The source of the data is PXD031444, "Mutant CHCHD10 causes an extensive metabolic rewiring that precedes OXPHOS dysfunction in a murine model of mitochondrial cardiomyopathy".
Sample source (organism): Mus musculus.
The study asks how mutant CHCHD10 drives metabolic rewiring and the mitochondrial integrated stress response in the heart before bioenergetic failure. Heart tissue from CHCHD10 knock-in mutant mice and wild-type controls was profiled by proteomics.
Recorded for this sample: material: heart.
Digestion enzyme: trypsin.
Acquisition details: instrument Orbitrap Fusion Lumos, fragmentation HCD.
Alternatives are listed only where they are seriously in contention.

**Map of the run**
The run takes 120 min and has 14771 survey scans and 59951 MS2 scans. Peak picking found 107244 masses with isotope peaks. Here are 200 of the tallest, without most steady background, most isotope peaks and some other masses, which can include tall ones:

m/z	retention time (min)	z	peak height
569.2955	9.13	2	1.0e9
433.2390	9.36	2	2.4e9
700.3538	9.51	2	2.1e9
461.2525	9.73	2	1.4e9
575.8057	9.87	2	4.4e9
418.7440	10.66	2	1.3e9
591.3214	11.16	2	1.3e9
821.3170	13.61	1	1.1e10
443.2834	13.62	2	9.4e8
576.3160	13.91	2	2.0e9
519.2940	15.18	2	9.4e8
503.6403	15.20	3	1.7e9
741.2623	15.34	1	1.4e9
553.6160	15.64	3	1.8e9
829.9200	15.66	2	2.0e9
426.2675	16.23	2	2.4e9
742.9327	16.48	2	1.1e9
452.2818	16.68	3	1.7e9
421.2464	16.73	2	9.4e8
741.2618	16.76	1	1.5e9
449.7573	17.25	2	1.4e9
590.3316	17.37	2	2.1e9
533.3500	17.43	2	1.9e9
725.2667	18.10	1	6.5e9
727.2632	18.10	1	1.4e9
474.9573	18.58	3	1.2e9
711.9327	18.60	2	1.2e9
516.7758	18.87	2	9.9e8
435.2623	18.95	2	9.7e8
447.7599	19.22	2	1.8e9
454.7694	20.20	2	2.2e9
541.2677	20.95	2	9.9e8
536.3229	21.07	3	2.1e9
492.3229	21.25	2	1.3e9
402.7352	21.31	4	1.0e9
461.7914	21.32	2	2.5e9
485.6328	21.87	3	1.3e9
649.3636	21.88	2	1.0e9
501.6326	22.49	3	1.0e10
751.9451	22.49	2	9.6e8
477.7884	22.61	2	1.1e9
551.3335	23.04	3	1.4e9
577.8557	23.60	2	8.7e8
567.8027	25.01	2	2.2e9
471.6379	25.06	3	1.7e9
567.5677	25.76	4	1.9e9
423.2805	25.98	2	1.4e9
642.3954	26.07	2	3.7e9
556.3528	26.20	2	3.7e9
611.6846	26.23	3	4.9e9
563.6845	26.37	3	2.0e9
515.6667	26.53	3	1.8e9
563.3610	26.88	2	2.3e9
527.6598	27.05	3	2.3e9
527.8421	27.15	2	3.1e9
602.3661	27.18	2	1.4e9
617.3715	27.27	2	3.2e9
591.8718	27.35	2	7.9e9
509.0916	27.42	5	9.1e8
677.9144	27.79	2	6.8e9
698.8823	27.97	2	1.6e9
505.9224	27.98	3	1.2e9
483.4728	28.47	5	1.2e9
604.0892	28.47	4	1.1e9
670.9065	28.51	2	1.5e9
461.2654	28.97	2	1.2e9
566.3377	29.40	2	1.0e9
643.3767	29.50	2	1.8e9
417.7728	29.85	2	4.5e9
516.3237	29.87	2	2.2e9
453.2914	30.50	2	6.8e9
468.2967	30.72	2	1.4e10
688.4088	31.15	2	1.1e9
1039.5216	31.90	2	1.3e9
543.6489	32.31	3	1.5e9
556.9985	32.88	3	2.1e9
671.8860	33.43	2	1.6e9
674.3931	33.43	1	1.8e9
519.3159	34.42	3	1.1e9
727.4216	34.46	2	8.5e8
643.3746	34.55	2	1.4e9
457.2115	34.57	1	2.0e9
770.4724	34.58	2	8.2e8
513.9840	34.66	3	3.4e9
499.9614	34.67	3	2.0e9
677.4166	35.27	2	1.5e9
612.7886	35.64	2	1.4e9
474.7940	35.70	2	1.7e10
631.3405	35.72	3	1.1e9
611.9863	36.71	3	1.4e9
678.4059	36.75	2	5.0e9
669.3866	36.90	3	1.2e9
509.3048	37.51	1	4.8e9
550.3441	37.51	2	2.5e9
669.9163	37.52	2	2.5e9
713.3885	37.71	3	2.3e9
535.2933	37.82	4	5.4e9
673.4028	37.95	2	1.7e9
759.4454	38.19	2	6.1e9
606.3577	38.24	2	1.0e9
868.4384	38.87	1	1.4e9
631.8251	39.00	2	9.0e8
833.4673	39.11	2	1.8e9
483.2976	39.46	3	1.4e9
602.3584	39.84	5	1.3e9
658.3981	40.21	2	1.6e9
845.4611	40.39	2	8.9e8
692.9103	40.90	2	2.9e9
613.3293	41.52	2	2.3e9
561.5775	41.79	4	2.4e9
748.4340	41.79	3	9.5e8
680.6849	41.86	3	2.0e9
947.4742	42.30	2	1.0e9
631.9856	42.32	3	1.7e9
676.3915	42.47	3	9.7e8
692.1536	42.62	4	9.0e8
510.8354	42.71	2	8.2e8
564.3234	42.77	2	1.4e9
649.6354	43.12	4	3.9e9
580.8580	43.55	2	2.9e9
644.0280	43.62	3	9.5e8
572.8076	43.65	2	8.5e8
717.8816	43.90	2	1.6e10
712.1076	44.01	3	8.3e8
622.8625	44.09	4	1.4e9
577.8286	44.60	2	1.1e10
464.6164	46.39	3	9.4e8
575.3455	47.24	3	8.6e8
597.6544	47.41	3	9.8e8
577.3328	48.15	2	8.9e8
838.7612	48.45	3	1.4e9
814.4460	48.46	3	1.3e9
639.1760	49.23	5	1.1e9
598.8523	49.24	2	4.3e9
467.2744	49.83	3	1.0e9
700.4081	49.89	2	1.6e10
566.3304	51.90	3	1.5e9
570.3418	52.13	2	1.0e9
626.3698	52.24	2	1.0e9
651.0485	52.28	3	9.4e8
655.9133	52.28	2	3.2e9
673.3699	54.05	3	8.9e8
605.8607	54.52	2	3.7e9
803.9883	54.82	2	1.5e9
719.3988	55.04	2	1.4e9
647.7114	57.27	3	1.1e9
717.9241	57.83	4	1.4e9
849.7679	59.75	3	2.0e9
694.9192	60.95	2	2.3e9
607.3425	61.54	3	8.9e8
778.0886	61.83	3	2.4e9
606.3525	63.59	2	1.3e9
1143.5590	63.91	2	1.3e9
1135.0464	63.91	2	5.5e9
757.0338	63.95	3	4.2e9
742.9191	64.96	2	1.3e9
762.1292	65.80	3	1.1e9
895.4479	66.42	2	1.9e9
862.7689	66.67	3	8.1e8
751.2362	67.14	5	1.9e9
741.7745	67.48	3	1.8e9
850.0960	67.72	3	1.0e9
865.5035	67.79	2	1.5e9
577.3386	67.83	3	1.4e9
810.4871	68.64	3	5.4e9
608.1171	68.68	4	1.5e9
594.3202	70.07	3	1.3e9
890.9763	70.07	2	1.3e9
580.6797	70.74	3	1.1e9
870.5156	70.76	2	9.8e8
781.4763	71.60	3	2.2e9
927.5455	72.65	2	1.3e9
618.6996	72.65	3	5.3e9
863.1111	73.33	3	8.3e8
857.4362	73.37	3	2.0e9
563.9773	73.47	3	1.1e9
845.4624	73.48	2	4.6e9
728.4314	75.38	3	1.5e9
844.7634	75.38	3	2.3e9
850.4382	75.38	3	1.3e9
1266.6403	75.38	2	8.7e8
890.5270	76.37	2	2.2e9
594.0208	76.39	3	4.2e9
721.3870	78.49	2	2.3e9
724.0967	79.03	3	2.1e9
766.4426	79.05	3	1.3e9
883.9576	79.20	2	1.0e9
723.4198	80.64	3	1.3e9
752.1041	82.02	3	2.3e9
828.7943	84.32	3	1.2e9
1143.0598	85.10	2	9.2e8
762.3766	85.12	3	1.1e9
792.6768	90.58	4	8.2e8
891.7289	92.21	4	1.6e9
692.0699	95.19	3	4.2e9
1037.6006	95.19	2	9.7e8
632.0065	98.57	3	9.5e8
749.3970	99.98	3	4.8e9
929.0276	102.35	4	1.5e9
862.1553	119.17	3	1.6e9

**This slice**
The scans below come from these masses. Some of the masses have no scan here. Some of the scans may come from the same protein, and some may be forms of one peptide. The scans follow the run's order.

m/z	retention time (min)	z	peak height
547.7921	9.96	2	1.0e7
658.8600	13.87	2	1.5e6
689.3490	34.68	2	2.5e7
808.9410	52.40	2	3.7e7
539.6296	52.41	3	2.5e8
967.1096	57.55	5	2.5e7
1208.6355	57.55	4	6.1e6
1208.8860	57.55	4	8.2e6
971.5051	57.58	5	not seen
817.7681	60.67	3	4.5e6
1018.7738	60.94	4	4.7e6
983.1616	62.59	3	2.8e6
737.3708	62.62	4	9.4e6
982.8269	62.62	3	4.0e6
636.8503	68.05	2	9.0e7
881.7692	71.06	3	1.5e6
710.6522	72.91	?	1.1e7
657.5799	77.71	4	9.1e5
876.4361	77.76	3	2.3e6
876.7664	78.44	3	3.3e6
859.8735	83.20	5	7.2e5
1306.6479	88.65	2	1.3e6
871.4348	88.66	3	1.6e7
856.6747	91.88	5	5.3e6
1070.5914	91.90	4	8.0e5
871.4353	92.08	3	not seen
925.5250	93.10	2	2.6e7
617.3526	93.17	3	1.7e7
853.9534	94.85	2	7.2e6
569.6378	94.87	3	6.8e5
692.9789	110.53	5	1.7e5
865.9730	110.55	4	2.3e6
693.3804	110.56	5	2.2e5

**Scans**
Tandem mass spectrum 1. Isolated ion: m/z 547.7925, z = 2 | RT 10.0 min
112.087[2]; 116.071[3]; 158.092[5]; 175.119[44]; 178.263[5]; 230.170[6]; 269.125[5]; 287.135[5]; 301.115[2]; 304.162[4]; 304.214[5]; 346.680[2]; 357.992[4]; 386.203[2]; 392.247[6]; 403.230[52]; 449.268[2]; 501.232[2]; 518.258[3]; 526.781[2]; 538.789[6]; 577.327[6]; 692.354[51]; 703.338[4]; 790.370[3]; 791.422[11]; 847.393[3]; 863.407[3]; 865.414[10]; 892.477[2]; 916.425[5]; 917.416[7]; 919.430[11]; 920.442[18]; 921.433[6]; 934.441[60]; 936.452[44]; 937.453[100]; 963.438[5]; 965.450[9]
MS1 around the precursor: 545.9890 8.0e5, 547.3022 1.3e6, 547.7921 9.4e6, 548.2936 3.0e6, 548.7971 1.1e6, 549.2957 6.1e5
Sequence: [TMTpro]-SGQDVER (0.99)
Fragment ions:
m/z 403.230: y3
m/z 692.354: b4
m/z 175.119: y1
m/z 791.422: b5
m/z 392.247: b1
m/z 538.789: parent-H2O^2
m/z 577.327: b3
m/z 287.135: y2-NH3
m/z 158.092: y1-NH3
m/z 703.338: y6
m/z 304.162: y2
m/z 518.258: y4
m/z 112.087: Imm-R-NH3
m/z 501.232: y4-NH3
m/z 386.203: y3-NH3
m/z 449.268: b2
m/z 301.115: internal GQD

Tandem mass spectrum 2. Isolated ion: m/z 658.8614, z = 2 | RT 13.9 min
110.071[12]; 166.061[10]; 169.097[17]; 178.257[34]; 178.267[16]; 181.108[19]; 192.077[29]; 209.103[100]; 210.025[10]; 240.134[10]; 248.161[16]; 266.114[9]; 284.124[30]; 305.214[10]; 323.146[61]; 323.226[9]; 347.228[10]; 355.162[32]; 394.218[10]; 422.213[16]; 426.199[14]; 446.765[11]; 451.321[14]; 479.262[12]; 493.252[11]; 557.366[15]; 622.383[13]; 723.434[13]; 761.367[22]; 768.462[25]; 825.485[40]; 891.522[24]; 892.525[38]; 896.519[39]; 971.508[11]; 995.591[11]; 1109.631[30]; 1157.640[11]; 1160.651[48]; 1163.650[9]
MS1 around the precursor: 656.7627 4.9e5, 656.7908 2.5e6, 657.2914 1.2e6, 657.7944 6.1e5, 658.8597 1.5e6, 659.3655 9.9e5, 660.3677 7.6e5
Sequence: DPAAAPATGNK[TMTpro] (0.99)
Fragment ions:
m/z 355.162: b4
m/z 284.124: b3
m/z 891.522: y6
m/z 426.199: b5
m/z 451.321: y1
m/z 723.434: y4
m/z 622.383: y3
m/z 305.214: cleaved tag
m/z 266.114: b3-H2O

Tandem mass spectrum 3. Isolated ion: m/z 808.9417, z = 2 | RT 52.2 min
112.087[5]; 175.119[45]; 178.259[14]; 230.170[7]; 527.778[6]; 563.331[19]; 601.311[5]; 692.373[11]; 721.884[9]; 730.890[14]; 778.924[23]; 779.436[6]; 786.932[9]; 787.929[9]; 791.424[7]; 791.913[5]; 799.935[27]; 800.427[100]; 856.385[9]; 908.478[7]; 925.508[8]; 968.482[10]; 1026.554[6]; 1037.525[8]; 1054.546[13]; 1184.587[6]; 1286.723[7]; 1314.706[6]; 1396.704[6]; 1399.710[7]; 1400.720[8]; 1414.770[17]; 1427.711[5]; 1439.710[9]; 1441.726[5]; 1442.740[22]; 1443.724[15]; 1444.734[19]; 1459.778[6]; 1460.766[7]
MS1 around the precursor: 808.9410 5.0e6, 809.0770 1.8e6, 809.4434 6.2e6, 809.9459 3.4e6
Sequence: [TMTpro]-STRFEEFLQR (0.99)
Fragment ions:
m/z 800.427: parent-NH3^2
m/z 175.119: y1
m/z 799.935: parent-H2O^2
m/z 563.331: y4
m/z 1054.546: b6
m/z 692.373: y5
m/z 968.482: y7
m/z 721.884: b9^2
m/z 1037.525: b6-NH3
m/z 925.508: b5
m/z 908.478: b5-NH3
m/z 1184.587: b7-NH3
m/z 527.778: b6^2
m/z 779.436: b4-NH3
m/z 1314.706: b8
m/z 1026.554: a6
m/z 601.311: b7^2
m/z 112.087: Imm-R-NH3

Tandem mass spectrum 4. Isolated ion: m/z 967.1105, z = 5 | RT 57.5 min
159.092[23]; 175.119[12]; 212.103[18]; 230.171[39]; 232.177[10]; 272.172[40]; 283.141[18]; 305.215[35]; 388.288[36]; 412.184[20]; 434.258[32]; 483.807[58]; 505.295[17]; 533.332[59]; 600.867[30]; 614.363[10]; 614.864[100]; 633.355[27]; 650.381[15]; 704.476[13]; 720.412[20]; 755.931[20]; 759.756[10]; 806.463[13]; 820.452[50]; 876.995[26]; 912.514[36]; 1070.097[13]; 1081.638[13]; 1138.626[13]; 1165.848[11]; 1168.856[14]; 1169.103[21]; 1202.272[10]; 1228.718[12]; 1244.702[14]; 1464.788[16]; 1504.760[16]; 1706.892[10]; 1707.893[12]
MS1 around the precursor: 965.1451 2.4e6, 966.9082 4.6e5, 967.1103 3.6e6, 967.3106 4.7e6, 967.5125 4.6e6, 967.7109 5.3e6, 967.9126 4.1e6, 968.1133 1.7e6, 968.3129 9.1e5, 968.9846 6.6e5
Sequence: [TMTpro]-EAQK[TMTpro]YPNAELAWC[Carbamidomethyl]QEEHK[TMTpro]NQGYYDYVK[TMTpro]PR (0.99)
Fragment ions:
m/z 614.864: b5^2
m/z 533.332: b4^2
m/z 483.807: y5^2
m/z 820.452: b9^2
m/z 272.172: y2
m/z 912.514: b11^2
m/z 305.215: cleaved tag
m/z 434.258: b1
m/z 633.355: b3
m/z 876.995: b10^2
m/z 159.092: Imm-W
m/z 755.931: b8^2
m/z 412.184: internal PNAE
m/z 720.412: b7^2
m/z 212.103: internal PN
m/z 283.141: internal PNA
m/z 505.295: b2
m/z 1464.788: y9
m/z 1504.760: y18^2
m/z 1244.702: y7
m/z 1081.638: y6
m/z 1138.626: y13^2
m/z 704.476: y3
m/z 1070.097: y12^2
m/z 1707.893: y11 isotope
m/z 1228.718: b5
m/z 175.119: y1
m/z 1706.892: y11

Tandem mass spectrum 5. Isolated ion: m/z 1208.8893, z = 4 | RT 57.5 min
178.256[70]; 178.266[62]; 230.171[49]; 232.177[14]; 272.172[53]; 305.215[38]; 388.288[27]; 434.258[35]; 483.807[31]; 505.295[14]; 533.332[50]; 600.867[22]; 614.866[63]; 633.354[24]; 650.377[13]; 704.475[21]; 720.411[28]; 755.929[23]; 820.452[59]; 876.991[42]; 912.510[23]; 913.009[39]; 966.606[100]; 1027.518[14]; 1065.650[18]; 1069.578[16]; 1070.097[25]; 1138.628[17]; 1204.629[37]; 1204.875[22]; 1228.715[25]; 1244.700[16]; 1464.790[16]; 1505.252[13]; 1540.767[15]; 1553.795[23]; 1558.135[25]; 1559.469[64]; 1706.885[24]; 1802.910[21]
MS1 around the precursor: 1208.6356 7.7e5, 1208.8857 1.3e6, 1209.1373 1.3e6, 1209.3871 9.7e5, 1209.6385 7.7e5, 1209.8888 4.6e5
Sequence: [TMTpro]-EAQK[TMTpro]YPNAELAWC[Carbamidomethyl]QEEHK[TMTpro]NQGYYDYVK[TMTpro]PR with an M+1 precursor (0.60); alternatively [TMTpro]-EAQK[TMTpro]YPNAELAWC[Carbamidomethyl]Q[Deamidated]EEHK[TMTpro]NQGYYDYVK[TMTpro]PR (0.30)
A deamidated peptide is hard to tell from a heavier isotope of the unmodified one.
Fragment ions, assuming the first:
m/z 966.606: y5
m/z 614.866: b5^2
m/z 820.452: b9^2
m/z 272.172: y2
m/z 533.332: b4^2
m/z 876.991: b10^2
m/z 913.009: b11^2 isotope
m/z 305.215: cleaved tag
m/z 434.258: b1
m/z 483.807: y5^2
m/z 720.411: b7^2
m/z 1070.097: y12^2
m/z 1228.715: b5
m/z 633.354: b3
m/z 1706.885: y11
m/z 912.510: b11^2
m/z 755.929: b8^2
m/z 704.475: y3
m/z 1065.650: b4
m/z 1138.628: y13^2
m/z 1244.700: y7
m/z 1464.790: y9
m/z 505.295: b2

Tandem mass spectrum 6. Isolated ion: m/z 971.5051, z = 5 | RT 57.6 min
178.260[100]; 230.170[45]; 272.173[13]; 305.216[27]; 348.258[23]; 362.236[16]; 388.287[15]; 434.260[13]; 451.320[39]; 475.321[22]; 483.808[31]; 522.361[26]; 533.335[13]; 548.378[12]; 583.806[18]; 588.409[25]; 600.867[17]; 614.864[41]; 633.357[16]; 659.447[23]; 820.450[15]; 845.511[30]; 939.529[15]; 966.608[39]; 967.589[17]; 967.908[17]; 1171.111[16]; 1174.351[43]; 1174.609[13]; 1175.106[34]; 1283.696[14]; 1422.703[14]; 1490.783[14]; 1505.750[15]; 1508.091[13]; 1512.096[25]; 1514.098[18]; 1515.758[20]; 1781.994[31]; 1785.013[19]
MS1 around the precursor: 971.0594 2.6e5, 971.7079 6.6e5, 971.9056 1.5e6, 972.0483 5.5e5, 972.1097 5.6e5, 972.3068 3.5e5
Sequence: [TMTpro]-EAQK[TMTpro]YPNAELAWC[Carbamidomethyl]QEEHK[TMTpro]NQGYYDYVK[TMTpro]PR + a sodium ion in place of a proton (+21.982 Da) (site open) (0.40)
Fragment ions:
m/z 614.864: b5^2
m/z 966.608: y5
m/z 483.808: y5^2
m/z 305.216: cleaved tag
m/z 1515.758: y18^2
m/z 967.908: parent-H2O^5
m/z 633.357: b3
m/z 820.450: b9^2
m/z 1422.703: y17^2
m/z 272.173: y2
m/z 533.335: b4^2
m/z 434.260: b1

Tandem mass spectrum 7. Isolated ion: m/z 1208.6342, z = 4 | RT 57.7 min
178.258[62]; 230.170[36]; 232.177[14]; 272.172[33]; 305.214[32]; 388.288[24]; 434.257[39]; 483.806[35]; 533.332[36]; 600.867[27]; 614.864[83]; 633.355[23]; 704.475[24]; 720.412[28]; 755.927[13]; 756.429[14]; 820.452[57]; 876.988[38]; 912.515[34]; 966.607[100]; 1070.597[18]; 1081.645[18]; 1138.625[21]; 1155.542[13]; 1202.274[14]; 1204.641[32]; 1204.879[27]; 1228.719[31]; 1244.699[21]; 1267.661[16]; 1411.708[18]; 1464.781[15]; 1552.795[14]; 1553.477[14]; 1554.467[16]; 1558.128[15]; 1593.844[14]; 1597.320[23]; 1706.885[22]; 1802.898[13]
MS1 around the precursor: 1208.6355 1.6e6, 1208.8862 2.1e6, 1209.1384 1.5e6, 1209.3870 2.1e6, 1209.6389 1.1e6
Same neutral mass as scan 4, in a different charge state and at about the same time. The peaks in common include that scan's b11^2, y2, y3, y5^2, y7, y9, y11 and y13^2.
Sequence: [TMTpro]-EAQK[TMTpro]YPNAELAWC[Carbamidomethyl]QEEHK[TMTpro]NQGYYDYVK[TMTpro]PR (0.99)
Fragment ions:
m/z 966.607: y5
m/z 614.864: b5^2
m/z 820.452: b9^2
m/z 434.257: b1
m/z 876.988: b10^2
m/z 533.332: b4^2
m/z 483.806: y5^2
m/z 912.515: b11^2
m/z 272.172: y2
m/z 305.214: cleaved tag
m/z 1228.719: b5
m/z 720.412: b7^2
m/z 704.475: y3
m/z 633.355: b3
m/z 1706.885: y11
m/z 1138.625: y13^2
m/z 1244.699: y7
m/z 1411.708: y17^2
m/z 1267.661: y15^2
m/z 1464.781: y9
m/z 756.429: b8^2 isotope
m/z 755.927: b8^2

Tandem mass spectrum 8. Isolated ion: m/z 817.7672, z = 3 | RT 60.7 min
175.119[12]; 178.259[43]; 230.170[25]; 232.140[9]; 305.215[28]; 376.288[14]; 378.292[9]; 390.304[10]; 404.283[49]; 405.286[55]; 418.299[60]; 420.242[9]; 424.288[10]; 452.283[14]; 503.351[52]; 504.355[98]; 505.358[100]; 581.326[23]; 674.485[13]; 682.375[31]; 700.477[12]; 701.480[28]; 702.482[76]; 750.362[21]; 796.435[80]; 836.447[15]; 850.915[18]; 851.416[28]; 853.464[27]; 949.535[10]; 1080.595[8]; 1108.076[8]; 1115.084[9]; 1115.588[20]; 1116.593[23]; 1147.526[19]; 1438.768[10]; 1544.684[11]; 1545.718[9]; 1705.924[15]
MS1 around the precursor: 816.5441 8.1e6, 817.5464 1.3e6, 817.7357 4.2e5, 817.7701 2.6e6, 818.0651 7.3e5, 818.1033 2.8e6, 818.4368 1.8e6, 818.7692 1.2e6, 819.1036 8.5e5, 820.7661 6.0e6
Sequence: [TMTpro]-FETPGIM[Oxidation]QFTNEEK[TMTpro]R (0.90)
Fragment ions:
m/z 796.435: parent-CH4SO^3
m/z 682.375: b3
m/z 305.215: cleaved tag
m/z 581.326: b2
m/z 836.447: b5
m/z 1705.924: y12-CH4SO
m/z 452.283: b1
m/z 175.119: y1
m/z 1438.768: y9-CH4SO
m/z 424.288: a1
m/z 949.535: b6
m/z 1080.595: y6

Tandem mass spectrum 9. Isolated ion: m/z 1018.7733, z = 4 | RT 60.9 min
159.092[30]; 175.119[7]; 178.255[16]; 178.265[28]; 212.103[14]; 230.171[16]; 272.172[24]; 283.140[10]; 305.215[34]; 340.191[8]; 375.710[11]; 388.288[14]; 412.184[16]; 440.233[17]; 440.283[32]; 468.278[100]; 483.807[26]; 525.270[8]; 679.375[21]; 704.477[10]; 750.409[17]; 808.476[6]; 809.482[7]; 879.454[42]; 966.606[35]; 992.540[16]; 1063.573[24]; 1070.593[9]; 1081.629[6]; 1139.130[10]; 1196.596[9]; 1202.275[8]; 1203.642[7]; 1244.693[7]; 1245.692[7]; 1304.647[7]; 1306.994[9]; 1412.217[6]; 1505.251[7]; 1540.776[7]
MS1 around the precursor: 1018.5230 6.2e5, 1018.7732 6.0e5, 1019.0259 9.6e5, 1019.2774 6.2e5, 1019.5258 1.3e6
Against scan 7, the neutral mass is about 759.44 Da lighter. The peaks in common include scan 7's y2, y3, y5, y5^2 and y7.
Sequence: [TMTpro]-YPNAELAWC[Carbamidomethyl]QEEHK[TMTpro]N[Deamidated]QGYYDYVK[TMTpro]PR (0.60); alternatively [TMTpro]-YPNAELAWC[Carbamidomethyl]QEEHK[TMTpro]NQ[Deamidated]GYYDYVK[TMTpro]PR (0.35)
Same sequence; the site is what is uncertain.
Fragment ions, assuming the first:
m/z 468.278: b1
m/z 879.454: b5
m/z 966.606: y5
m/z 305.215: cleaved tag
m/z 440.283: a1
m/z 159.092: Imm-W
m/z 483.807: y5^2
m/z 272.172: y2
m/z 1063.573: b7
m/z 679.375: b3
m/z 750.409: b4
m/z 412.184: internal PNAE
m/z 992.540: b6
m/z 212.103: internal PN
m/z 283.140: internal PNA
m/z 704.477: y3
m/z 1139.130: y13^2
m/z 1070.593: y12^2
m/z 525.270: internal PNAEL
m/z 1202.275: y24^3
m/z 1304.647: b16^2
m/z 1245.692: y7 isotope
m/z 175.119: y1
m/z 1244.693: y7
m/z 1203.642: y14^2
m/z 1505.251: y18^2
m/z 1540.776: y19^2
m/z 1081.629: y6
m/z 1412.217: y17^2

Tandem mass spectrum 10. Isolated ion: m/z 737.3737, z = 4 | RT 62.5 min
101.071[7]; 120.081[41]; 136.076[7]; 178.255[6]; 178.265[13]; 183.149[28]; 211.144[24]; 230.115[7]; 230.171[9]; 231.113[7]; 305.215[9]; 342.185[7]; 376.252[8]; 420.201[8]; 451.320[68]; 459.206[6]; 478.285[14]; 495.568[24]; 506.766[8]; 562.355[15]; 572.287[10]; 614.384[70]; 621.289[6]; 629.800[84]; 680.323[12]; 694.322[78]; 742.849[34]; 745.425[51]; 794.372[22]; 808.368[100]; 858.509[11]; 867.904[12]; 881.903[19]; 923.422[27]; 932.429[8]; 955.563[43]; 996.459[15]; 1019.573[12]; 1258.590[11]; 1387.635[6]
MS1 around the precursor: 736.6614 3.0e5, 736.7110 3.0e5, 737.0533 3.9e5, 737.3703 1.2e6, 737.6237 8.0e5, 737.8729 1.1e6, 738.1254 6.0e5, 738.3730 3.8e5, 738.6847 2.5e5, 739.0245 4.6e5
Sequence: [TMTpro]-RNGHNEMDEPMFTQPLMYK[TMTpro] (0.99)
Fragment ions:
m/z 808.368: b11^2
m/z 629.800: b8^2
m/z 694.322: b9^2
m/z 614.384: y2
m/z 451.320: y1
m/z 745.425: y3
m/z 955.563: y5
m/z 120.081: Imm-F
m/z 742.849: b10^2
m/z 183.149: internal PL-CO
m/z 923.422: b13-H2O^2
m/z 495.568: b10^3
m/z 211.144: internal PL
m/z 881.903: b12^2
m/z 996.459: b14^2
m/z 478.285: y5^2
m/z 858.509: y4
m/z 1258.590: b8
m/z 572.287: b7^2
m/z 305.215: cleaved tag
m/z 506.766: b6^2
m/z 932.429: b13^2
m/z 420.201: b8^3
m/z 230.115: internal TQ
m/z 342.185: internal PLM
m/z 101.071: Imm-Q
m/z 136.076: Imm-Y
m/z 621.289: b8-NH3^2
m/z 1387.635: b9

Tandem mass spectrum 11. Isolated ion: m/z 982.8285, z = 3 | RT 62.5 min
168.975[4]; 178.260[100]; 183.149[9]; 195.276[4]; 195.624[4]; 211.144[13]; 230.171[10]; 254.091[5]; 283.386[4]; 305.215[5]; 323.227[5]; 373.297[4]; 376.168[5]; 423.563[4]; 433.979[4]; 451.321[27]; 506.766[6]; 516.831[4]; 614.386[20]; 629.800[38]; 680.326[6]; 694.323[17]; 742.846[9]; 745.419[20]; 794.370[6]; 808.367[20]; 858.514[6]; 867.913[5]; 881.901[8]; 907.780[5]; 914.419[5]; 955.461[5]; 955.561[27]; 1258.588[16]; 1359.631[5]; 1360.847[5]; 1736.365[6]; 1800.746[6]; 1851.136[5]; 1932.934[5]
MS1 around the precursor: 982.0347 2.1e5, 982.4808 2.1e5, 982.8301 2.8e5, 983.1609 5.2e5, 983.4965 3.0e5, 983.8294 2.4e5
The same neutral mass as scan 10, at another charge and at about the same time. Shared peaks include that scan's b10^2, b11^2, b12^2, y1, y2, y3, y4 and y5.
Sequence: [TMTpro]-RNGHNEMDEPMFTQPLMYK[TMTpro] (0.99)
Fragment ions:
m/z 629.800: b8^2
m/z 955.561: y5
m/z 451.321: y1
m/z 614.386: y2
m/z 808.367: b11^2
m/z 745.419: y3
m/z 694.323: b9^2
m/z 1258.588: b8
m/z 211.144: internal PL
m/z 742.846: b10^2
m/z 183.149: internal PL-CO
m/z 881.901: b12^2
m/z 858.514: y4
m/z 506.766: b6^2
m/z 376.168: internal PMF
m/z 305.215: cleaved tag

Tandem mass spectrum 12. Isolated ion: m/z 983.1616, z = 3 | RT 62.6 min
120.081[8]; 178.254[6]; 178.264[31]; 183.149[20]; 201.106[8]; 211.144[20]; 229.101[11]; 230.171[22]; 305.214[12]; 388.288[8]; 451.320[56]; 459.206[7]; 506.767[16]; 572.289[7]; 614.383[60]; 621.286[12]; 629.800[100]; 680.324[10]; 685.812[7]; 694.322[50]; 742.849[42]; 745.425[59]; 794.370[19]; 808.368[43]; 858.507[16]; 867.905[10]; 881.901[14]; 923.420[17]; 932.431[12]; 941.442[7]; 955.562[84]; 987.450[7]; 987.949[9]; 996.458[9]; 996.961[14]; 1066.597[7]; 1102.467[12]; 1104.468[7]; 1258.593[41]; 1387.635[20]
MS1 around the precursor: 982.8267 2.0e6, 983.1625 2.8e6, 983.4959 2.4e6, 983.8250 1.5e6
Sequence: [TMTpro]-RNGHNEMDEPMFTQPLMYK[TMTpro] with an M+1 precursor (0.99)
Fragment ions:
m/z 629.800: b8^2
m/z 955.562: y5
m/z 614.383: y2
m/z 745.425: y3
m/z 451.320: y1
m/z 694.322: b9^2
m/z 808.368: b11^2
m/z 742.849: b10^2
m/z 1258.593: b8
m/z 211.144: internal PL
m/z 1387.635: b9
m/z 183.149: internal PL-CO
m/z 923.420: b13-H2O^2
m/z 858.507: y4
m/z 506.767: b6^2
m/z 881.901: b12^2
m/z 996.961: b14^2 isotope
m/z 932.431: b13^2
m/z 305.214: cleaved tag
m/z 621.286: b8-NH3^2
m/z 229.101: internal PM
m/z 987.949: b14-NH3^2
m/z 996.458: b14^2
m/z 201.106: internal PM-CO
m/z 120.081: Imm-F
m/z 572.289: b7^2
m/z 685.812: b9-NH3^2
m/z 987.450: b14-H2O^2
m/z 1066.597: y6-NH3

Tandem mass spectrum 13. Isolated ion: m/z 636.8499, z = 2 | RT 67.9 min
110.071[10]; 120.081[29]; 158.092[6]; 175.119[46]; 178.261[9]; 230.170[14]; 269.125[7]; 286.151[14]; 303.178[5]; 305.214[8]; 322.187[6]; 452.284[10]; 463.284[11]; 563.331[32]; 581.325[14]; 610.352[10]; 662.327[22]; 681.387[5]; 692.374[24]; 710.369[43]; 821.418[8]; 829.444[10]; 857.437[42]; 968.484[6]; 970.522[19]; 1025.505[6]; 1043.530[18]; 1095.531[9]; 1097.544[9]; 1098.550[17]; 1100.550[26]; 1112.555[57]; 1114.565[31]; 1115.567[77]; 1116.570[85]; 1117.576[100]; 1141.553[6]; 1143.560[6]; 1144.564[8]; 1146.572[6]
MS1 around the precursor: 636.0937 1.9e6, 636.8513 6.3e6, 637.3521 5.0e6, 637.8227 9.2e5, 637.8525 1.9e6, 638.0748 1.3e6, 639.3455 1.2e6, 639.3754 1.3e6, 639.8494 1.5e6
Relative to scan 3, this peptide measures about 344.18 Da lighter. The peaks in common include that scan's y1, y4 and y5. Moved by the same mass: that scan's b5 to 581.325 (b2 here), b6 to 710.369 (b3 here), b8 to 970.522 (b5 here).
Sequence: [TMTpro]-FEEFLQR (0.99)
Fragment ions:
m/z 175.119: y1
m/z 710.369: b3
m/z 857.437: b4
m/z 563.331: y4
m/z 120.081: Imm-F
m/z 692.374: y5
m/z 970.522: b5
m/z 286.151: y2-NH3
m/z 581.325: b2
m/z 829.444: a4
m/z 452.284: b1
m/z 305.214: cleaved tag
m/z 821.418: y6
m/z 158.092: y1-NH3
m/z 303.178: y2

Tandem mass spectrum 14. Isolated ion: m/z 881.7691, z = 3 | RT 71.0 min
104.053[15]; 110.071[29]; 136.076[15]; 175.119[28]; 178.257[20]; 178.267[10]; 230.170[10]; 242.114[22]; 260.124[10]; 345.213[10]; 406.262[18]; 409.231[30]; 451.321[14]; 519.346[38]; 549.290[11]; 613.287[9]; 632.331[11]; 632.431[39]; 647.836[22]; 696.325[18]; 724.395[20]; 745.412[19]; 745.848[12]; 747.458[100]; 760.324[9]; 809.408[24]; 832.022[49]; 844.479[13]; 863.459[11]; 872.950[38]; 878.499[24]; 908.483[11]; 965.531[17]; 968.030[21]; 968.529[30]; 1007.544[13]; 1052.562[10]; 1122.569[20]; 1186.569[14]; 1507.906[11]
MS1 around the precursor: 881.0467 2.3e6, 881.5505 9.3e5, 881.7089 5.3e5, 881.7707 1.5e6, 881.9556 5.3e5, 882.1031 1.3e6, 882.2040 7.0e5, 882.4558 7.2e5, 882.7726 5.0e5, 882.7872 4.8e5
Sequence: [TMTpro]-TIIDMSSANGVDYVIM[Oxidation]GM[Oxidation]PHR (0.99)
Fragment ions:
m/z 747.458: b4
m/z 632.431: b3
m/z 519.346: b2
m/z 409.231: y3
m/z 110.071: Imm-H
m/z 175.119: y1
m/z 878.499: b5
m/z 809.408: y7-CH4SO
m/z 696.325: y6-CH4SO
m/z 406.262: b1
m/z 965.531: b6
m/z 136.076: Imm-Y
m/z 104.053: Imm-M
m/z 1186.569: y10-CH4SO
m/z 908.483: y8-CH4SO
m/z 549.290: y5-CH4SO
m/z 1052.562: b7
m/z 613.287: y5
m/z 760.324: y6

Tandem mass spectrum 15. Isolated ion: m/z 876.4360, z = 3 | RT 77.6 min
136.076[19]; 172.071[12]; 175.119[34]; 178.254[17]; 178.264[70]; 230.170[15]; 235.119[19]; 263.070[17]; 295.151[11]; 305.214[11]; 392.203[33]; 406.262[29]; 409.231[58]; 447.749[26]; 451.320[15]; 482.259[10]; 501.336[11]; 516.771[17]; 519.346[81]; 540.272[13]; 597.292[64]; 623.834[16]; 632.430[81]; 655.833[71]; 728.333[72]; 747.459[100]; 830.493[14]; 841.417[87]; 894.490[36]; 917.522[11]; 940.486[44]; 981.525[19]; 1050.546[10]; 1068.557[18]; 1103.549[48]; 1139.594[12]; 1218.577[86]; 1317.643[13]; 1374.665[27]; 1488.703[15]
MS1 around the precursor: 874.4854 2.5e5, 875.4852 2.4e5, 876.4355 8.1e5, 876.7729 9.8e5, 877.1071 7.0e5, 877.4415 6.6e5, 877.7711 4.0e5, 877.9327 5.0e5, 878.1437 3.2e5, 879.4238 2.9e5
Relative to scan 14, this peptide measures about 16.00 Da lighter. The peaks in common include that scan's b1, b2, b3, b4, y1 and y3. Shifted by that mass: scan 14's y5 to 597.292.
Sequence: [TMTpro]-TIIDM[Oxidation]SSANGVDYVIMGMPHR (0.99)
Fragment ions:
m/z 747.459: b4
m/z 841.417: y7
m/z 1218.577: y10
m/z 632.430: b3
m/z 519.346: b2
m/z 728.333: y6
m/z 597.292: y5
m/z 409.231: y3
m/z 1103.549: y9
m/z 940.486: y8
m/z 894.490: b5
m/z 175.119: y1
m/z 392.203: y3-NH3
m/z 406.262: b1
m/z 1374.665: y12
m/z 981.525: b6
m/z 136.076: Imm-Y
m/z 235.119: internal PH
m/z 1068.557: b7
m/z 263.070: internal DM[Oxidation]
m/z 1488.703: y13
m/z 830.493: b5-CH4SO
m/z 1317.643: y11
m/z 540.272: y4
m/z 1139.594: b8
m/z 172.071: internal NG
m/z 501.336: b2-H2O
m/z 305.214: cleaved tag
m/z 295.151: y2-NH3
m/z 917.522: b6-CH4SO
m/z 1050.546: b7-H2O

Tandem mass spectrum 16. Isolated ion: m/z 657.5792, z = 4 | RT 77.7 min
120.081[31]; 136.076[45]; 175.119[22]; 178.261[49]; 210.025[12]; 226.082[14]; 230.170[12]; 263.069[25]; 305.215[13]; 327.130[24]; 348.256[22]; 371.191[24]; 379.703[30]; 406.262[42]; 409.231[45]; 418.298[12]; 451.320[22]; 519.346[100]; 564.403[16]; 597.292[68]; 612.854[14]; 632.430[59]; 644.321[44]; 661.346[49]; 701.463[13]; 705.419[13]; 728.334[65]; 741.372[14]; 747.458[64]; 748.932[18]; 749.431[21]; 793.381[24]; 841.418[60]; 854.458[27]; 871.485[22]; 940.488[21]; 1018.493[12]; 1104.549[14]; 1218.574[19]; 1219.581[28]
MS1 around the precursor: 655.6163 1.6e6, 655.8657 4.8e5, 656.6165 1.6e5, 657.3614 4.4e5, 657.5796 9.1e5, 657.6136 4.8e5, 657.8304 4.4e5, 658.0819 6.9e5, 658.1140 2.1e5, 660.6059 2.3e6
Same neutral mass as scan 15, in a different charge state and at about the same time. Recurring here: that scan's b4, y1, y3, y5, y6, y7, y8 and y10.
Sequence: [TMTpro]-TIIDM[Oxidation]SSANGVDYVIMGMPHR (0.99)
Fragment ions:
m/z 519.346: b2
m/z 597.292: y5
m/z 728.334: y6
m/z 747.458: b4
m/z 841.418: y7
m/z 632.430: b3
m/z 409.231: y3
m/z 136.076: Imm-Y
m/z 406.262: b1
m/z 1219.581: y10 isotope
m/z 263.069: internal DM[Oxidation]
m/z 175.119: y1
m/z 940.488: y8
m/z 1218.574: y10
m/z 305.215: cleaved tag

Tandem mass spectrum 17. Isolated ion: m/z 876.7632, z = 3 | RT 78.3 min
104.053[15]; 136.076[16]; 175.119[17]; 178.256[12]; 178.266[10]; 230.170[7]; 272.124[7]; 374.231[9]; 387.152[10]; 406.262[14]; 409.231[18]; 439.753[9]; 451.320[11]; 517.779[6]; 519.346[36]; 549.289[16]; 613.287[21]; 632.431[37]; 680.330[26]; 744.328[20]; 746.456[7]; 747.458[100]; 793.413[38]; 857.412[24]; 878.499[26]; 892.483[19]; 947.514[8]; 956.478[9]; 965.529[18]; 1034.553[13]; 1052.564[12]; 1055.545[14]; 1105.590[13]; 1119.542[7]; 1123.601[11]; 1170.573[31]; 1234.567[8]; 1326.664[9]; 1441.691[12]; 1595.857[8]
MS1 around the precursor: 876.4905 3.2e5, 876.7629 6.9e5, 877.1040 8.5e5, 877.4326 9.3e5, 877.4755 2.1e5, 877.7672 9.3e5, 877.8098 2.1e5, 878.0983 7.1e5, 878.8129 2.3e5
Against scan 16, this peptide measures about 0.98 Da heavier. Recurring here: that scan's b1, b2, b3, b4, y1 and y3.
Sequence: [TMTpro]-TIIDMSSAN[Deamidated]GVDYVIMGM[Oxidation]PHR (0.80)
Fragment ions:
m/z 747.458: b4
m/z 793.413: y7-CH4SO
m/z 632.431: b3
m/z 519.346: b2
m/z 1170.573: y10-CH4SO
m/z 680.330: y6-CH4SO
m/z 878.499: b5
m/z 857.412: y7
m/z 613.287: y5
m/z 744.328: y6
m/z 892.483: y8-CH4SO
m/z 965.529: b6
m/z 409.231: y3
m/z 175.119: y1
m/z 136.076: Imm-Y
m/z 549.289: y5-CH4SO
m/z 104.053: Imm-M
m/z 1055.545: y9-CH4SO
m/z 406.262: b1
m/z 1105.590: b8-H2O
m/z 1034.553: b7-H2O
m/z 1052.564: b7
m/z 1441.691: y13-CH4SO
m/z 1123.601: b8
m/z 387.152: internal N[Deamidated]GVD
m/z 1326.664: y12-CH4SO
m/z 956.478: y8
m/z 947.514: b6-H2O
m/z 1234.567: y10
m/z 1119.542: y9
m/z 272.124: internal N[Deamidated]GV

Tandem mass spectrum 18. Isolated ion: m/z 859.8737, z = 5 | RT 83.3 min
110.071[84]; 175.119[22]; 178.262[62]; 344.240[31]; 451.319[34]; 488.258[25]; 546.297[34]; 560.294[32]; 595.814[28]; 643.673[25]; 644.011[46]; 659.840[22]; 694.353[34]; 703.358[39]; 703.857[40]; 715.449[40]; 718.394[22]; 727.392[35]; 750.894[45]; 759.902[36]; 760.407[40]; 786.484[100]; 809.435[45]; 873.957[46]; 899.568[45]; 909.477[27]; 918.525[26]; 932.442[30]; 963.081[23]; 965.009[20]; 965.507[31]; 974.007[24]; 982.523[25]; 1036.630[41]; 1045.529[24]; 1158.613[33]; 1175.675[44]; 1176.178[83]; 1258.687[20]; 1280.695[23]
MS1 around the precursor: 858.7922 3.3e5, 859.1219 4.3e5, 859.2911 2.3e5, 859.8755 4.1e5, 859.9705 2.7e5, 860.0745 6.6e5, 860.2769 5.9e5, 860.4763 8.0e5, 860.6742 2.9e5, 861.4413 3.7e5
Sequence: [TMTpro]-SSLATM[Oxidation]AHAQSLVEAQPNVDK[TMTpro]LVEDHLAVQSLIR (0.99)
Fragment ions:
m/z 786.484: y7
m/z 110.071: Imm-H
m/z 1176.178: y18^2 isotope
m/z 873.957: b14^2
m/z 750.894: b12-H2O^2
m/z 899.568: y8
m/z 809.435: b13^2
m/z 1175.675: y18^2
m/z 1036.630: y9
m/z 760.407: b12^2 isotope
m/z 703.857: b11^2 isotope
m/z 715.449: y6
m/z 703.358: b11^2
m/z 759.902: b12^2
m/z 694.353: b11-H2O^2
m/z 560.294: b8^2
m/z 595.814: b9^2
m/z 909.477: b15^2
m/z 918.525: b7-CH4SO
m/z 982.523: b7
m/z 1280.695: y11
m/z 963.081: y14^2
m/z 175.119: y1
m/z 659.840: b10^2

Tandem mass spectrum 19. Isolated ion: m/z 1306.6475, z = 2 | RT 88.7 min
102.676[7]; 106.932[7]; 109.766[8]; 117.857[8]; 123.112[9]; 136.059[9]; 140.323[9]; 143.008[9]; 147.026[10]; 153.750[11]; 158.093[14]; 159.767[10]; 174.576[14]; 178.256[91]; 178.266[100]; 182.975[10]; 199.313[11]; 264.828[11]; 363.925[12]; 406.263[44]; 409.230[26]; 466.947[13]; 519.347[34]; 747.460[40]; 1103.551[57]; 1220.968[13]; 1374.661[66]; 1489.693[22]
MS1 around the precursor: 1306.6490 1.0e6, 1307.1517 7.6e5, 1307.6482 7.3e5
Relative to scan 15, this peptide measures about 15.01 Da lighter. Shared peaks include scan 15's b1, b2, b4, y3, y9 and y12.
Sequence: [TMTpro]-TIIDMSSAN[Deamidated]GVDYVIMGMPHR (0.85)
Fragment ions:
m/z 1374.661: y12
m/z 1103.551: y9
m/z 406.263: b1
m/z 747.460: b4
m/z 519.347: b2
m/z 409.230: y3
m/z 1489.693: y13
m/z 158.093: y1-NH3

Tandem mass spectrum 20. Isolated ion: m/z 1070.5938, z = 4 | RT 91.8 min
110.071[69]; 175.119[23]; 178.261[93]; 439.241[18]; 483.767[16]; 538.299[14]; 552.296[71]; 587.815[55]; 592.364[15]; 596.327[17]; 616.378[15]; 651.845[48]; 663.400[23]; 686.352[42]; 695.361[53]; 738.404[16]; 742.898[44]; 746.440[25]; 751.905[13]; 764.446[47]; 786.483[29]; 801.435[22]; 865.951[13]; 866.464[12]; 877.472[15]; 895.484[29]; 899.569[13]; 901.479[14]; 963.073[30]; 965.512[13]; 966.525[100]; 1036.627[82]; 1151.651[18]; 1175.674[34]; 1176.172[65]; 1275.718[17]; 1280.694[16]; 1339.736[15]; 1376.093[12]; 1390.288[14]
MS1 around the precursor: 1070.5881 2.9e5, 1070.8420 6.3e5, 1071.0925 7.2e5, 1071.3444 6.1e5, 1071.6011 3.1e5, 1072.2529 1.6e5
Compared with scan 18, this peptide measures about 15.99 Da lighter. Recurring here: scan 18's y1, y7, y8, y9, y11, y14^2 and y18^2. Shifted by that mass, divided by the ion's charge: that scan's b7 to 966.525, b8^2 to 552.296, b9^2 to 587.815, b10^2 to 651.845, b11^2 to 695.361.
Sequence: [TMTpro]-SSLATMAHAQSLVEAQPNVDK[TMTpro]LVEDHLAVQSLIR (0.99)
Fragment ions:
m/z 966.525: b7
m/z 1036.627: y9
m/z 552.296: b8^2
m/z 110.071: Imm-H
m/z 1176.172: y18^2 isotope
m/z 587.815: b9^2
m/z 695.361: b11^2
m/z 651.845: b10^2
m/z 764.446: b5
m/z 742.898: b12-H2O^2
m/z 686.352: b11-H2O^2
m/z 1175.674: y18^2
m/z 963.073: y14^2
m/z 786.483: y7
m/z 895.484: b6
m/z 746.440: b5-H2O
m/z 175.119: y1
m/z 663.400: b4
m/z 801.435: b13^2
m/z 1151.651: y10
m/z 1280.694: y11
m/z 616.378: y5
m/z 877.472: b6-H2O
m/z 1339.736: y21^2
m/z 592.364: b3
m/z 901.479: b15^2
m/z 965.512: b16^2
m/z 751.905: b12^2
m/z 865.951: b14^2
m/z 899.569: y8

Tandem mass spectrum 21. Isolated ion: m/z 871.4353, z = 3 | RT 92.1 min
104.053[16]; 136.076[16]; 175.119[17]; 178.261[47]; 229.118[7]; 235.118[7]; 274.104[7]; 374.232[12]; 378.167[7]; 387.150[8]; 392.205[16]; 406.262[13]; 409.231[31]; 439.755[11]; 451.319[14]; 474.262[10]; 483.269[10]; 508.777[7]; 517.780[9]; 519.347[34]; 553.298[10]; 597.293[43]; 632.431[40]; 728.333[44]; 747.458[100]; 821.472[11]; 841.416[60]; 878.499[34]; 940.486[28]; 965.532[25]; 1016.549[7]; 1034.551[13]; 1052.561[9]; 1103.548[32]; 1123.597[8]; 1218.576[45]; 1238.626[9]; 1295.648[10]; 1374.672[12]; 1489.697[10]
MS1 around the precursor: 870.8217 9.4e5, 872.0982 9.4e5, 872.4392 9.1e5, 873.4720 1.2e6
The same neutral mass as scan 19, at another charge, but 3 min later. Recurring here: that scan's b1, b2, b4, y3, y9, y12 and y13.
Sequence: [TMTpro]-TIIDMSSAN[Deamidated]GVDYVIMGMPHR (0.99)
Fragment ions:
m/z 747.458: b4
m/z 841.416: y7
m/z 1218.576: y10
m/z 728.333: y6
m/z 597.293: y5
m/z 632.431: b3
m/z 519.347: b2
m/z 878.499: b5
m/z 1103.548: y9
m/z 409.231: y3
m/z 940.486: y8
m/z 965.532: b6
m/z 175.119: y1
m/z 392.205: y3-NH3
m/z 136.076: Imm-Y
m/z 104.053: Imm-M
m/z 1034.551: b7-H2O
m/z 406.262: b1
m/z 1374.672: y12
m/z 1295.648: b10
m/z 1489.697: y13
m/z 1052.561: b7
m/z 1238.626: b9
m/z 1123.597: b8
m/z 387.150: internal N[Deamidated]GVD
m/z 274.104: internal SAN[Deamidated]
m/z 235.118: internal PH
m/z 229.118: internal ID
m/z 378.167: internal VDY

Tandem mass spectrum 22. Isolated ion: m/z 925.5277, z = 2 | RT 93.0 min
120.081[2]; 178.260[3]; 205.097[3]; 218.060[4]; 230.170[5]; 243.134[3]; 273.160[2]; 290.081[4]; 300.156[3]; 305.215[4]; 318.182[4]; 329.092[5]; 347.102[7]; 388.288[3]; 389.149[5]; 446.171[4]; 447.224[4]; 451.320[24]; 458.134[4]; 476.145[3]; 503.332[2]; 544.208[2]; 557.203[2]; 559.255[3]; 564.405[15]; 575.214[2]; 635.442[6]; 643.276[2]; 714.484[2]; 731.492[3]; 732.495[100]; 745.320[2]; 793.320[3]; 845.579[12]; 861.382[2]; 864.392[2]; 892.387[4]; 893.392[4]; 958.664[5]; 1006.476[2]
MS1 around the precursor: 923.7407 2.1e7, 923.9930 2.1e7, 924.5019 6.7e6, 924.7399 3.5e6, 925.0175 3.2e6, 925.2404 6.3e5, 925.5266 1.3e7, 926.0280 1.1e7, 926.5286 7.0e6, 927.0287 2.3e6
Sequence: FGLEGC[Carbamidomethyl]EVLIPALK[TMTpro] (0.99)
Fragment ions:
m/z 732.495: y4
m/z 451.320: y1
m/z 564.405: y2
m/z 845.579: y5
m/z 347.102: internal EGC[Carbamidomethyl]
m/z 635.442: y3
m/z 389.149: internal C[Carbamidomethyl]EV
m/z 958.664: y6
m/z 329.092: internal EGC[Carbamidomethyl]-H2O
m/z 290.081: internal C[Carbamidomethyl]E
m/z 318.182: b3
m/z 447.224: b4
m/z 893.392: b8 isotope
m/z 218.060: internal GC[Carbamidomethyl]
m/z 892.387: b8
m/z 305.215: cleaved tag
m/z 446.171: internal GC[Carbamidomethyl]EV
m/z 205.097: b2
m/z 300.156: internal GLE
m/z 793.320: b7
m/z 476.145: internal EGC[Carbamidomethyl]E
m/z 243.134: internal LE
m/z 120.081: Imm-F
m/z 864.392: a8
m/z 714.484: y4-H2O

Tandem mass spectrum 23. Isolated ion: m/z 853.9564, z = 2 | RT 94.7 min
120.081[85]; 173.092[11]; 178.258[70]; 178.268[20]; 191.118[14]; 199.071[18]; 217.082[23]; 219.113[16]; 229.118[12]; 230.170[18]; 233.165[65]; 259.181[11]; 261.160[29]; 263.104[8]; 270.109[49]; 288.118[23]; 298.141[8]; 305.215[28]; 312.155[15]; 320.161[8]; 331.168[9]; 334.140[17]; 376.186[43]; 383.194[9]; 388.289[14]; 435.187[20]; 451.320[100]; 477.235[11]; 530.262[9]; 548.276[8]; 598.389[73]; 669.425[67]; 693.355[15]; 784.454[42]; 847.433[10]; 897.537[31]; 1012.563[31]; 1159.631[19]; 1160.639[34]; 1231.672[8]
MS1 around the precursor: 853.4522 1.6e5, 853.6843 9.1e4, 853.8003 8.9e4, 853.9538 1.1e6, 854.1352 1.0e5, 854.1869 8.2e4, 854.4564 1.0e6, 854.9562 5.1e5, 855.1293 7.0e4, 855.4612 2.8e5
Sequence: FLDTAFDLDAFK[TMTpro] (0.99)
Fragment ions:
m/z 451.320: y1
m/z 120.081: Imm-F
m/z 598.389: y2
m/z 669.425: y3
m/z 233.165: a2
m/z 270.109: internal DTA-H2O
m/z 376.186: b3
m/z 784.454: y4
m/z 1012.563: y6
m/z 897.537: y5
m/z 261.160: b2
m/z 305.215: cleaved tag
m/z 217.082: internal DT
m/z 288.118: internal DTA
m/z 435.187: internal DTAF
m/z 1159.631: y7
m/z 199.071: internal DT-H2O
m/z 334.140: internal AFD
m/z 219.113: internal AF
m/z 191.118: internal AF-CO
m/z 229.118: internal LD
m/z 173.092: internal TA
m/z 477.235: b4
m/z 530.262: b5-H2O
m/z 320.161: internal TAF
m/z 548.276: b5
m/z 263.104: internal FD

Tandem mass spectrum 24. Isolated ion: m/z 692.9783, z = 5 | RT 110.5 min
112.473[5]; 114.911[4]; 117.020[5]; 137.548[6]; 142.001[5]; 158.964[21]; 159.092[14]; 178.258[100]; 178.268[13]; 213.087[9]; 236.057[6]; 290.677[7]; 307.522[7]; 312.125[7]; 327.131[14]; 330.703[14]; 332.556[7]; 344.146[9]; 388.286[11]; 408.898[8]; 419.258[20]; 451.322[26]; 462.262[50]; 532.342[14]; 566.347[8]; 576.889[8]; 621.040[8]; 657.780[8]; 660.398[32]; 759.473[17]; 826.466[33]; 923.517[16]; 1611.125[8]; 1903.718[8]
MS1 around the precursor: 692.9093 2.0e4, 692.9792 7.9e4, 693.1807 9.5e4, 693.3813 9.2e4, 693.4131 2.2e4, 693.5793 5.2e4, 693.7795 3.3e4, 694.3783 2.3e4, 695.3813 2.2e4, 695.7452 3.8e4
Sequence: [TMTpro]-NIQVDEANLLTWQGLIVPDNPPYDK[TMTpro] (0.90)
Fragment ions:
m/z 462.262: y5^2
m/z 826.466: y4
m/z 660.398: b3
m/z 451.322: y1
m/z 419.258: b1
m/z 759.473: b4
m/z 923.517: y5
m/z 327.131: internal PDN
m/z 159.092: Imm-W
m/z 532.342: b2
m/z 344.146: internal VDE
m/z 213.087: internal PD
m/z 566.347: y2

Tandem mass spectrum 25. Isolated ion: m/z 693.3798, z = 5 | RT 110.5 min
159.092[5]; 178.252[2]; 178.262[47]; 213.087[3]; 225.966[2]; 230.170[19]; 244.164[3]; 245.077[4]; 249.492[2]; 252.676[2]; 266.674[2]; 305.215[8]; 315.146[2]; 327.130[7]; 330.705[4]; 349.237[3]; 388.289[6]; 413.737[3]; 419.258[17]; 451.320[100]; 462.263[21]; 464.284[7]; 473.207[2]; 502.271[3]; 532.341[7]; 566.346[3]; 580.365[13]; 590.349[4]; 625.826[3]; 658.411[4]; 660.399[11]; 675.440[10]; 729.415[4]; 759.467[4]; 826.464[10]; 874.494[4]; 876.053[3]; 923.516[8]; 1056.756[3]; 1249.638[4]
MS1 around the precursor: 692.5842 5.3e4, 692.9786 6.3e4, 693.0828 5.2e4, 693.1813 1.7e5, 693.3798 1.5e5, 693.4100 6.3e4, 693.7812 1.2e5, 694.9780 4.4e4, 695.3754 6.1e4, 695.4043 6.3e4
Sequence: [TMTpro]-NIQVDEANLLTWQGLIVPDNPPYDK[TMTpro] with an M+2 precursor (0.85)
Fragment ions:
m/z 451.320: y1
m/z 462.263: y5^2
m/z 419.258: b1
m/z 660.399: b3
m/z 826.464: y4
m/z 305.215: cleaved tag
m/z 923.516: y5
m/z 327.130: internal PDN
m/z 532.341: b2
m/z 159.092: Imm-W
m/z 1249.638: y8
m/z 729.415: y3
m/z 245.077: internal DE
m/z 874.494: b5
m/z 759.467: b4
m/z 566.346: y2
m/z 413.737: y4^2
m/z 213.087: internal PD
m/z 315.146: internal WQ

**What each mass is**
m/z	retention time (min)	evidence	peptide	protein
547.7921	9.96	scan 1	[TMTpro]-SGQDVER	Ogdh
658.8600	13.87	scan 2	DPAAAPATGNK[TMTpro]	Ogdh
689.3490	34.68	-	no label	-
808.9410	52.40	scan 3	[TMTpro]-STRFEEFLQR	Ogdh
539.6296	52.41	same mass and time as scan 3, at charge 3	[TMTpro]-STRFEEFLQR	Ogdh
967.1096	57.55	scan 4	[TMTpro]-EAQK[TMTpro]YPNAELAWC[Carbamidomethyl]QEEHK[TMTpro]NQGYYDYVK[TMTpro]PR	Ogdh
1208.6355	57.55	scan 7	[TMTpro]-EAQK[TMTpro]YPNAELAWC[Carbamidomethyl]QEEHK[TMTpro]NQGYYDYVK[TMTpro]PR	Ogdh
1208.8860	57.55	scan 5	[TMTpro]-EAQK[TMTpro]YPNAELAWC[Carbamidomethyl]QEEHK[TMTpro]NQGYYDYVK[TMTpro]PR with an M+1 precursor (uncertain)	Ogdh
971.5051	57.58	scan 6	[TMTpro]-EAQK[TMTpro]YPNAELAWC[Carbamidomethyl]QEEHK[TMTpro]NQGYYDYVK[TMTpro]PR with a sodium ion in place of a proton (+21.982 Da) (unlocalised) (only a guess)	Ogdh, if the peptide is right
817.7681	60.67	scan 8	[TMTpro]-FETPGIM[Oxidation]QFTNEEK[TMTpro]R	Ogdh
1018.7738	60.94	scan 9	[TMTpro]-YPNAELAWC[Carbamidomethyl]QEEHK[TMTpro]N[Deamidated]QGYYDYVK[TMTpro]PR (site uncertain)	Ogdh
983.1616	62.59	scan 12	[TMTpro]-RNGHNEMDEPMFTQPLMYK[TMTpro] with an M+1 precursor	Ogdh
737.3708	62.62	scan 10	[TMTpro]-RNGHNEMDEPMFTQPLMYK[TMTpro]	Ogdh
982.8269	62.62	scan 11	[TMTpro]-RNGHNEMDEPMFTQPLMYK[TMTpro]	Ogdh
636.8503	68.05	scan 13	[TMTpro]-FEEFLQR	Ogdh
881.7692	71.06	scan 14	[TMTpro]-TIIDMSSANGVDYVIM[Oxidation]GM[Oxidation]PHR	Ogdh
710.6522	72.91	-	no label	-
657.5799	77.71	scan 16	[TMTpro]-TIIDM[Oxidation]SSANGVDYVIMGMPHR	Ogdh
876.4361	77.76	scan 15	[TMTpro]-TIIDM[Oxidation]SSANGVDYVIMGMPHR	Ogdh
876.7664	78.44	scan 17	[TMTpro]-TIIDMSSAN[Deamidated]GVDYVIMGM[Oxidation]PHR (uncertain)	Ogdh, if the peptide is right
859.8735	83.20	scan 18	[TMTpro]-SSLATM[Oxidation]AHAQSLVEAQPNVDK[TMTpro]LVEDHLAVQSLIR	Ogdh
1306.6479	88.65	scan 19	[TMTpro]-TIIDMSSAN[Deamidated]GVDYVIMGMPHR	Ogdh
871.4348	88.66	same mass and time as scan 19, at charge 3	[TMTpro]-TIIDMSSAN[Deamidated]GVDYVIMGMPHR	Ogdh
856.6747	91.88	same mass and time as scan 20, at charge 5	[TMTpro]-SSLATMAHAQSLVEAQPNVDK[TMTpro]LVEDHLAVQSLIR	Ogdh
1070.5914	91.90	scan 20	[TMTpro]-SSLATMAHAQSLVEAQPNVDK[TMTpro]LVEDHLAVQSLIR	Ogdh
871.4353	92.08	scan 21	[TMTpro]-TIIDMSSAN[Deamidated]GVDYVIMGMPHR	Ogdh
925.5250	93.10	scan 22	FGLEGC[Carbamidomethyl]EVLIPALK[TMTpro]	Ogdh
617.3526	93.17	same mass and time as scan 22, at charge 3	FGLEGC[Carbamidomethyl]EVLIPALK[TMTpro]	Ogdh
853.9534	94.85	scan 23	FLDTAFDLDAFK[TMTpro]	Ogdh
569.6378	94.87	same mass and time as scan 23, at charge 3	FLDTAFDLDAFK[TMTpro]	Ogdh
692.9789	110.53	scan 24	[TMTpro]-NIQVDEANLLTWQGLIVPDNPPYDK[TMTpro]	Ube2l3
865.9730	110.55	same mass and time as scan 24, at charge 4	[TMTpro]-NIQVDEANLLTWQGLIVPDNPPYDK[TMTpro]	Ube2l3
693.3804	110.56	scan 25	[TMTpro]-NIQVDEANLLTWQGLIVPDNPPYDK[TMTpro] with an M+2 precursor	Ube2l3

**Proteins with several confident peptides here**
- Scans 1, 2, 3, 4, 5, 7, 8, 9, 10, 11, 12, 13, 14, 15, 16, 18, 19, 20, 21, 22 and 23: 12 peptides of 2-oxoglutarate dehydrogenase complex component E1 (Ogdh, Q60597). These scans cover residues 102-135, 238-252, 261-270, 278-312, 510-528, 674-680, 944-972, 989-999 and 1009-1020 of its 1023 residues. Scans 6 and 17 may belong here too.